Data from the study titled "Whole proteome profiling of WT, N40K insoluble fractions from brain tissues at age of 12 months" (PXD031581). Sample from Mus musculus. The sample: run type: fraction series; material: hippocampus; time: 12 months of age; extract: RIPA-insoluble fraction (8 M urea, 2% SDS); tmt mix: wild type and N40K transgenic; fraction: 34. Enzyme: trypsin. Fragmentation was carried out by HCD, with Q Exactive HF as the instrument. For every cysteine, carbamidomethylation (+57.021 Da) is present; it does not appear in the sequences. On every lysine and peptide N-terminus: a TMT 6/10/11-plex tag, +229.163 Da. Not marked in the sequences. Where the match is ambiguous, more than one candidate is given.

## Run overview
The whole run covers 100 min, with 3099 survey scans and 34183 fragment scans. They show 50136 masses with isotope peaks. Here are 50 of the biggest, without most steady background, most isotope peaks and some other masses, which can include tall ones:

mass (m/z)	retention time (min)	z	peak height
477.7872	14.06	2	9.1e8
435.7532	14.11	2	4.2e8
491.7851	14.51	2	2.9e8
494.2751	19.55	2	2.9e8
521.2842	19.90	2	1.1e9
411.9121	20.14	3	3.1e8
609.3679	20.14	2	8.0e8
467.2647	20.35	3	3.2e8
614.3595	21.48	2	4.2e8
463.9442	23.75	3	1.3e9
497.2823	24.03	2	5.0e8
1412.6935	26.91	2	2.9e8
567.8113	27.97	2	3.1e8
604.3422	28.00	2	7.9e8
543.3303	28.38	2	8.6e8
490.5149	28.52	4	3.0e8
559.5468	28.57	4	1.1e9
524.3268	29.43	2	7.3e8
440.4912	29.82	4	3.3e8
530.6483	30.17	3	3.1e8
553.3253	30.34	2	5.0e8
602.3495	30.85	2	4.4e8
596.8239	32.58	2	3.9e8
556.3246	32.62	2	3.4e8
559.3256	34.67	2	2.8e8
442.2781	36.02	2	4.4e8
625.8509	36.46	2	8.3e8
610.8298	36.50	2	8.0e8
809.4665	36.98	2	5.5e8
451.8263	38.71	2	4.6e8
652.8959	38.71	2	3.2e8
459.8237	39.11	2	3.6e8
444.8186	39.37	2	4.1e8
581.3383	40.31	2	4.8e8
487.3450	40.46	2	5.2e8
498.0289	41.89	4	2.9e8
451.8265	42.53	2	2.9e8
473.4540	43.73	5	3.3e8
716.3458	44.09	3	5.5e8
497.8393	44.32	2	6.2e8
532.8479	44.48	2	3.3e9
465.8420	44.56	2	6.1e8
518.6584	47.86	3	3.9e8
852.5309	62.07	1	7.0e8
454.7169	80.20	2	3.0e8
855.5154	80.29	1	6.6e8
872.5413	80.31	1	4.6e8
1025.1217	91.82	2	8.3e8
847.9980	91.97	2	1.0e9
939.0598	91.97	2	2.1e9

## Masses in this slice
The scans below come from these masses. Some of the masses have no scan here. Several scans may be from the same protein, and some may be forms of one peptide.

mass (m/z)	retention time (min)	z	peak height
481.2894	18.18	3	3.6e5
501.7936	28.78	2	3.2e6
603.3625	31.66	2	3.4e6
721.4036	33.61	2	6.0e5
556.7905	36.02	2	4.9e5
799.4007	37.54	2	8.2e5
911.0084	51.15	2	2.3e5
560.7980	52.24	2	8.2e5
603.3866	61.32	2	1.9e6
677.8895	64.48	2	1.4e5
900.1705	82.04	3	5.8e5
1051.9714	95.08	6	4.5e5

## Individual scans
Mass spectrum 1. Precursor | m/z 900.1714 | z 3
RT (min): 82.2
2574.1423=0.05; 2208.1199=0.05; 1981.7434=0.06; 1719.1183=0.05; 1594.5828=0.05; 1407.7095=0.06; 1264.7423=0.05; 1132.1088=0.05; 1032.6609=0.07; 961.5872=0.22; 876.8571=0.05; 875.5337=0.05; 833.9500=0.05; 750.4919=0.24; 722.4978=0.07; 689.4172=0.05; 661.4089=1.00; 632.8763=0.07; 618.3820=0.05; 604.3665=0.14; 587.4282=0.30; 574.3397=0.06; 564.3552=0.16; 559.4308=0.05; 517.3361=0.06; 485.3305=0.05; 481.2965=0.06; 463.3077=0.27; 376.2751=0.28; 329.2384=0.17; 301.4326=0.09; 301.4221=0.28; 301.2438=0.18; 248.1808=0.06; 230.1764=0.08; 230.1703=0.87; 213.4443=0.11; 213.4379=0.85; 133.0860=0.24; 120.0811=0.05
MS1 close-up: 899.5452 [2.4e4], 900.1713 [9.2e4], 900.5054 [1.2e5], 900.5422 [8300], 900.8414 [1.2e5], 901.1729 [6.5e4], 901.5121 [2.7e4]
Leading candidate: KYPNVFGIGDCTNLPTSK (secure, 99%)
Annotation: y1 at 376.2751, y2 at 463.3077, y3 at 564.3552, y4 at 661.4089, b1 at 587.4282, b2 at 750.4919, b4 at 961.5872, b4(2+) at 481.2965, b6(2+) at 604.3665, b7 at 1264.7423, b7(2+) at 632.8763, b8(2+) at 689.4172, a1 at 559.4308, a2 at 722.4978, imm. F at 120.0811, intact tag at 230.1703

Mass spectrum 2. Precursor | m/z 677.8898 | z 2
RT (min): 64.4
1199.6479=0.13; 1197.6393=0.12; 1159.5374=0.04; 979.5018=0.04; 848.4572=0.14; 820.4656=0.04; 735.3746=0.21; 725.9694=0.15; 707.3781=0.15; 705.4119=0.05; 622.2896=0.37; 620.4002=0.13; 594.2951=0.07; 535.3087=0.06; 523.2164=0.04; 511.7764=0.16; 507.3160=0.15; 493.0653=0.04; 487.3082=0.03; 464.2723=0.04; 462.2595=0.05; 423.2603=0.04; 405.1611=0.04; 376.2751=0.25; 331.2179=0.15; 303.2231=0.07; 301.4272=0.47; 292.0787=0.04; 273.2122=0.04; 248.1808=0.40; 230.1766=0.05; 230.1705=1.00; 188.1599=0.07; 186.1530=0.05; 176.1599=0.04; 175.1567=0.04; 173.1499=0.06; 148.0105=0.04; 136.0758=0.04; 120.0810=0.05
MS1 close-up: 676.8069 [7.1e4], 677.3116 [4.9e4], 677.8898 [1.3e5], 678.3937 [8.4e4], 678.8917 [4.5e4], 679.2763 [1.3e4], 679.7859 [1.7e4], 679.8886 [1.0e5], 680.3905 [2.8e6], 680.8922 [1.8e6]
Leading candidate: TMCLIMK (secure, 99%)
Annotation: y1 at 376.2751, y2 at 507.3160, y3 at 620.4002, b1 at 331.2179, b2 at 462.2595, b3 at 622.2896, b4 at 735.3746, b5 at 848.4572, b6 at 979.5018, a1 at 303.2231, a3 at 594.2951, a4 at 707.3781, a5 at 820.4656, internal-MCL at 405.1611, intact tag at 230.1705

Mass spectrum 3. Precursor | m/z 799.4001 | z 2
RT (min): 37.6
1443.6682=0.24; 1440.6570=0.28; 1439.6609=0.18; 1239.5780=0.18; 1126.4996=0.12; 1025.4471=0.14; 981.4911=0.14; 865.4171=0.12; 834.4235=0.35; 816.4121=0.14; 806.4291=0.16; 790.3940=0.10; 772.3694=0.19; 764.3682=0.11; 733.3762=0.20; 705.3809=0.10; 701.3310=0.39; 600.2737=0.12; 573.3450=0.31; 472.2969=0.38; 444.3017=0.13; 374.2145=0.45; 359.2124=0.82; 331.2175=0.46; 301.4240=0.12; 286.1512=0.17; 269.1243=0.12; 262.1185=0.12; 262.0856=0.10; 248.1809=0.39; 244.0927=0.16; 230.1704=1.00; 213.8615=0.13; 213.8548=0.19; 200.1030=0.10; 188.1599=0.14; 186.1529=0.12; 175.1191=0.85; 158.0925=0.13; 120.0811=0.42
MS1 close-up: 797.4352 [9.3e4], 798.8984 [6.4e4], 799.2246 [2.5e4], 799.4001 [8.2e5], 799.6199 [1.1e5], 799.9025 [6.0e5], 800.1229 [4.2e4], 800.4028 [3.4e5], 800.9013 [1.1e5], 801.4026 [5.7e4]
Leading candidate: ELTCTFNEAQR (secure, 99%)
Annotation: y1 at 175.1191, y3 at 374.2145, y6 at 764.3682, y7 at 865.4171, y8 at 1025.4471, y9 at 1126.4996, y10 at 1239.5780, b1 at 359.2124, b2 at 472.2969, b3 at 573.3450, b4 at 733.3762, b5 at 834.4235, b6 at 981.4911, y1-NH3 at 158.0925, y2-NH3 at 286.1512, y5-NH3 at 600.2737, b5-H2O at 816.4121, a1 at 331.2175, a2 at 444.3017, a4 at 705.3809, a5 at 806.4291, precursor-H2O(2+) at 790.3940, internal-AQ at 200.1030, internal-NE at 244.0927, internal-TC at 262.0856, internal-FN at 262.1185, imm. F at 120.0811, intact tag at 230.1704

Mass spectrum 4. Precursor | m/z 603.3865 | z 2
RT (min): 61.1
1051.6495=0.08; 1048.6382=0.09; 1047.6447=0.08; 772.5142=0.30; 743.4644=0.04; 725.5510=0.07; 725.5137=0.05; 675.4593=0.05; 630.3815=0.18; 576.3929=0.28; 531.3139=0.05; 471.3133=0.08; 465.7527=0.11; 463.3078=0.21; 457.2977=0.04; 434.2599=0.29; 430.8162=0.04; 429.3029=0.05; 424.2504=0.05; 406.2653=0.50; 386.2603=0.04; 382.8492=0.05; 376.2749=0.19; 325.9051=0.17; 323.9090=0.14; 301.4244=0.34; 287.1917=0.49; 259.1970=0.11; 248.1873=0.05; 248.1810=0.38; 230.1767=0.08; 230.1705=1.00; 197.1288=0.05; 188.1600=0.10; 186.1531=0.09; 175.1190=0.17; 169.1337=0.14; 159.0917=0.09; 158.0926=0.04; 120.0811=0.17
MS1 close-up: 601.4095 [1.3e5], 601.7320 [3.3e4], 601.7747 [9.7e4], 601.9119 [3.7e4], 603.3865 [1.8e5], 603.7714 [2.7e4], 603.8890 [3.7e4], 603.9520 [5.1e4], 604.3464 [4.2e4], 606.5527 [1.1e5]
Leading candidate: GFPVLSK (secure, 99%)
Annotation: y1 at 376.2749, y2 at 463.3078, y3 at 576.3929, y4 at 675.4593, y5 at 772.5142, b1 at 287.1917, b2 at 434.2599, b3 at 531.3139, b4 at 630.3815, b5 at 743.4644, a1 at 259.1970, a2 at 406.2653, internal-PV-CO at 169.1337, internal-PV at 197.1288, imm. F at 120.0811, intact tag at 230.1705

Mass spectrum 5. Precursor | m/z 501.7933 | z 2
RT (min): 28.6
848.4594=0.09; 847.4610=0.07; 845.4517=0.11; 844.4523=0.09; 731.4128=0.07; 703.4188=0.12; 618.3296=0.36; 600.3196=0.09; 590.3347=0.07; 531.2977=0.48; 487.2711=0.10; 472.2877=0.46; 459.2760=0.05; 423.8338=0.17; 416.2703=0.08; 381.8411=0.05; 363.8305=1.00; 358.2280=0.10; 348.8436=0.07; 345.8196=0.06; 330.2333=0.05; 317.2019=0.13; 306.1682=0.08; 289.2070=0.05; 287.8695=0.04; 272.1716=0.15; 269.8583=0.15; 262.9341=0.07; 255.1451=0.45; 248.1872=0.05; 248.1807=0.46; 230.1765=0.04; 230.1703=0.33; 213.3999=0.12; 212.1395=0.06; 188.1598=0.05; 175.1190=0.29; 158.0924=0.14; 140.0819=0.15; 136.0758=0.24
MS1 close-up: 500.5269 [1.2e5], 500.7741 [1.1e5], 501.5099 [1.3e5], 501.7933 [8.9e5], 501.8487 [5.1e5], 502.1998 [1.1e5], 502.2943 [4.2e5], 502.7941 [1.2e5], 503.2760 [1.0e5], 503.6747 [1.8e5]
Leading candidate: SVDSLPR (secure, 99%)
Annotation: y1 at 175.1190, y2 at 272.1716, y4 at 472.2877, b1 at 317.2019, b2 at 416.2703, b3 at 531.2977, b4 at 618.3296, b5 at 731.4128, y1-NH3 at 158.0924, y2-NH3 at 255.1451, b4-H2O at 600.3196, a1 at 289.2070, a4 at 590.3347, a5 at 703.4188, intact tag at 230.1703

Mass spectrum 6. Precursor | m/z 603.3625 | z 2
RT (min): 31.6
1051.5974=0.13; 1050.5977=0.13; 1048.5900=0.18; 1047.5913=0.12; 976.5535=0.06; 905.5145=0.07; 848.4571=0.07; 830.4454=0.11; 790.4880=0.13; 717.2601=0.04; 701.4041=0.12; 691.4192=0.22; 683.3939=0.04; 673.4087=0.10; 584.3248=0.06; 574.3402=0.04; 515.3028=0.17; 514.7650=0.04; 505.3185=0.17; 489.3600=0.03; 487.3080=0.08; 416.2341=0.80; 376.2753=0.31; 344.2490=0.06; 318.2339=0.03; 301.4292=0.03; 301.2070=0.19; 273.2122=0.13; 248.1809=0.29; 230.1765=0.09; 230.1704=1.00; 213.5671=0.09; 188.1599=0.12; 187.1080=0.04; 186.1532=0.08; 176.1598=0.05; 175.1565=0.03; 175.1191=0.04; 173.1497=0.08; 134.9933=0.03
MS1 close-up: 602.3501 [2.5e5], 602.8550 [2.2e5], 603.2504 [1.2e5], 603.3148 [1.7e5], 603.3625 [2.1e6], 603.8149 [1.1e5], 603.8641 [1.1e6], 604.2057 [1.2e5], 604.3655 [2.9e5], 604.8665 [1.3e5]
Leading candidate: ADVSVEK (secure, 99%)
Annotation: y1 at 376.2753, y2 at 505.3185, y4 at 691.4192, y5 at 790.4880, y6 at 905.5145, b1 at 301.2070, b2 at 416.2341, b3 at 515.3028, b5 at 701.4041, b6 at 830.4454, y4-H2O at 673.4087, b4-H2O at 584.3248, b5-H2O at 683.3939, a1 at 273.2122, a3 at 487.3080, internal-VS at 187.1080, intact tag at 230.1704

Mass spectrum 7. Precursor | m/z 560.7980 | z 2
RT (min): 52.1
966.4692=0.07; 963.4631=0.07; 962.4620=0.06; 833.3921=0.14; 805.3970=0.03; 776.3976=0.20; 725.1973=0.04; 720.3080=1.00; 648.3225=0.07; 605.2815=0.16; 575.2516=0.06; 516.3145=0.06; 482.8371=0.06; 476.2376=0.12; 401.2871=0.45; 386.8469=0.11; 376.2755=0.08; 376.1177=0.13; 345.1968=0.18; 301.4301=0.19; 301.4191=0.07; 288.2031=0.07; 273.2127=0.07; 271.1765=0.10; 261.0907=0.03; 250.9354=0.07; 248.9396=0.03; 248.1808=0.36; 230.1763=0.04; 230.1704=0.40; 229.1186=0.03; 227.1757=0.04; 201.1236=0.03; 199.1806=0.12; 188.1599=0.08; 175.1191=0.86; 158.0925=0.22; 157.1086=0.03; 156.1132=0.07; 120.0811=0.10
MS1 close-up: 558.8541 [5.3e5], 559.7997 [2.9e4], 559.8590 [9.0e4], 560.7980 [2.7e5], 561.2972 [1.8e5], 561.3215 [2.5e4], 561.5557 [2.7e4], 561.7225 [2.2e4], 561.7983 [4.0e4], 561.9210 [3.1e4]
Leading candidate: DMEDLLR (secure, 99%)
Annotation: y1 at 175.1191, y2 at 288.2031, y3 at 401.2871, y4 at 516.3145, y6 at 776.3976, b1 at 345.1968, b2 at 476.2376, b3 at 605.2815, b4 at 720.3080, b5 at 833.3921, y1-H2O at 157.1086, y1-NH3 at 158.0925, y2-NH3 at 271.1765, a5 at 805.3970, internal-LL-CO at 199.1806, internal-DL-CO at 201.1236, internal-LL at 227.1757, internal-DL at 229.1186, internal-ME at 261.0907, internal-MED at 376.1177, intact tag at 230.1704

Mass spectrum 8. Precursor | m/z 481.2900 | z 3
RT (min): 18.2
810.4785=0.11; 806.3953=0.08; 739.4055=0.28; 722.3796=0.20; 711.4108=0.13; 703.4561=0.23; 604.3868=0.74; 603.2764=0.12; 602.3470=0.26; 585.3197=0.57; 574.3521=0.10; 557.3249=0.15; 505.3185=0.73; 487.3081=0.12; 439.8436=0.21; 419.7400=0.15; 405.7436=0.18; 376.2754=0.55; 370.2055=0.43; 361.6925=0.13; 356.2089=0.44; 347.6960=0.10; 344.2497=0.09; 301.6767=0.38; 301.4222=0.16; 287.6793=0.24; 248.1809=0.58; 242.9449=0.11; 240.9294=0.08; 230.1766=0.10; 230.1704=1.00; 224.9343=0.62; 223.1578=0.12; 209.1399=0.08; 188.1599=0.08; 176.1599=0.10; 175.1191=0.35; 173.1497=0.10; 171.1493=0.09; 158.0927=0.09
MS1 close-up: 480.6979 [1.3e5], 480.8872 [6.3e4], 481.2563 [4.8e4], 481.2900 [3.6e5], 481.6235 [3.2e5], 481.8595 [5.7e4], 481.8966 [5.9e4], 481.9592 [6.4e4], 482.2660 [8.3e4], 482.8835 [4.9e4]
Leading candidate: RSEHVVEK (secure, 99%)
Annotation: y1 at 376.2754, y2 at 505.3185, y3 at 604.3868, y4 at 703.4561, b3 at 602.3470, b3(2+) at 301.6767, b4 at 739.4055, b4(2+) at 370.2055, b5(2+) at 419.7400, y2-H2O at 487.3081, b3-NH3 at 585.3197, b4-NH3 at 722.3796, b4-NH3(2+) at 361.6925, a3 at 574.3521, a4 at 711.4108, intact tag at 230.1704

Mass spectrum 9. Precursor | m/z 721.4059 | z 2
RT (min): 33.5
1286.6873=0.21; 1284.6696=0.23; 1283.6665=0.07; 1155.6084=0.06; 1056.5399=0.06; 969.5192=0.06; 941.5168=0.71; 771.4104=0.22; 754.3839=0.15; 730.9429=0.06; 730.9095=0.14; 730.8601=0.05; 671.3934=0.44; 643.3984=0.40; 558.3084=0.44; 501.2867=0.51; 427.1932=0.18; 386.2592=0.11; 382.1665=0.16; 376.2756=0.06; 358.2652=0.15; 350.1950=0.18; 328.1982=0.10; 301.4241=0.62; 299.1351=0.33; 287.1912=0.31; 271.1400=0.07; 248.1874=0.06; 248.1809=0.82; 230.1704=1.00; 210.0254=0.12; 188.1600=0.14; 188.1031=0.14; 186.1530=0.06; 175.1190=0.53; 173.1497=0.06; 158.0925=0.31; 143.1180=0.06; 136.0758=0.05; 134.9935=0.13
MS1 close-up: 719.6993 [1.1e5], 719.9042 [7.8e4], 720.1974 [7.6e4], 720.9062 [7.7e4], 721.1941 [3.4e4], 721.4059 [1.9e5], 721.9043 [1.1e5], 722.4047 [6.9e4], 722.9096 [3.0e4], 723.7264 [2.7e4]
Leading candidate: GVDVREPDIGR (probable, 90%)
Annotation: y1 at 175.1190, y8 at 941.5168, y9 at 1056.5399, y10 at 1155.6084, b1 at 287.1912, b2 at 386.2592, b3 at 501.2867, y1-NH3 at 158.0925, y3-NH3 at 328.1982, a2 at 358.2652, intact tag at 230.1704

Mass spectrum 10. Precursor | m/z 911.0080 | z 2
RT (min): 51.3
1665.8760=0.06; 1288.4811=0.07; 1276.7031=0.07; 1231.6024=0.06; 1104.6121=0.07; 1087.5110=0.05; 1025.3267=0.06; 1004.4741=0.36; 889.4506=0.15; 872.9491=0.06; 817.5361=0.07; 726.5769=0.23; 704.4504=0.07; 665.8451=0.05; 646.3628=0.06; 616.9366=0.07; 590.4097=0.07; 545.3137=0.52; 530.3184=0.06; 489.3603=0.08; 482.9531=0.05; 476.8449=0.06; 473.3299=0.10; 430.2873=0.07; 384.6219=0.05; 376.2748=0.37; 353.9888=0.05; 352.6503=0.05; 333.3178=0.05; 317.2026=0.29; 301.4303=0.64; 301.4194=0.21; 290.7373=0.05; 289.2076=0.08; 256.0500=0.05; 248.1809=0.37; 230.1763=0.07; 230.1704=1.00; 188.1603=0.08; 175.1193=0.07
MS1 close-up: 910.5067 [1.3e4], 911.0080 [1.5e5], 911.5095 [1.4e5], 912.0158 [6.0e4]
Leading candidate: SLDTAGDDINTIK (secure, 99%)
Annotation: y1 at 376.2748, y2 at 489.3603, y3 at 590.4097, y4 at 704.4504, y5 at 817.5361, y8 at 1104.6121, y10 at 1276.7031, b1 at 317.2026, b2 at 430.2873, b3 at 545.3137, b4 at 646.3628, b7 at 889.4506, b8 at 1004.4741, b10 at 1231.6024, a1 at 289.2076, intact tag at 230.1704

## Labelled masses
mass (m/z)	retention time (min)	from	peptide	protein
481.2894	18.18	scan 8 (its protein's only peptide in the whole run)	RSEHVVEK	Surf6 (rests on one peptide)
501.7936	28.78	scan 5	SVDSLPR	Camsap2
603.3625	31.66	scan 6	ADVSVEK	Camsap2
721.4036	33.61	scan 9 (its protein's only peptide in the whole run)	GVDVREPDIGR	Mrc2 (rests on one peptide)
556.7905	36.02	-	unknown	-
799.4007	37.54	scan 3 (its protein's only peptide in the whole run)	ELTCTFNEAQR	Grk3 (rests on one peptide)
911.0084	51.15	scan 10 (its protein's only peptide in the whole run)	SLDTAGDDINTIK	Snx13 (rests on one peptide)
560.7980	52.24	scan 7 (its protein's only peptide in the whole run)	DMEDLLR	Arhgef1 (rests on one peptide)
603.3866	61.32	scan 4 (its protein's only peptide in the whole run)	GFPVLSK	Prmt5 (rests on one peptide)
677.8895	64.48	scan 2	TMCLIMK	Sqor
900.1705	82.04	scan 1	KYPNVFGIGDCTNLPTSK	Sqor
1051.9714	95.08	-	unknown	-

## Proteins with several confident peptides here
- Scans 1 and 2: 2 peptides of Sulfide:quinone oxidoreductase, mitochondrial (Sqor, Q9R112). These scans cover residues 327-344 and 359-365 of its 450 residues.
- Scans 5 and 6: 2 peptides of Calmodulin-regulated spectrin-associated protein 2 (Camsap2, Q8C1B1). These scans cover residues 981-987 and 1109-1115 of its 1461 residues.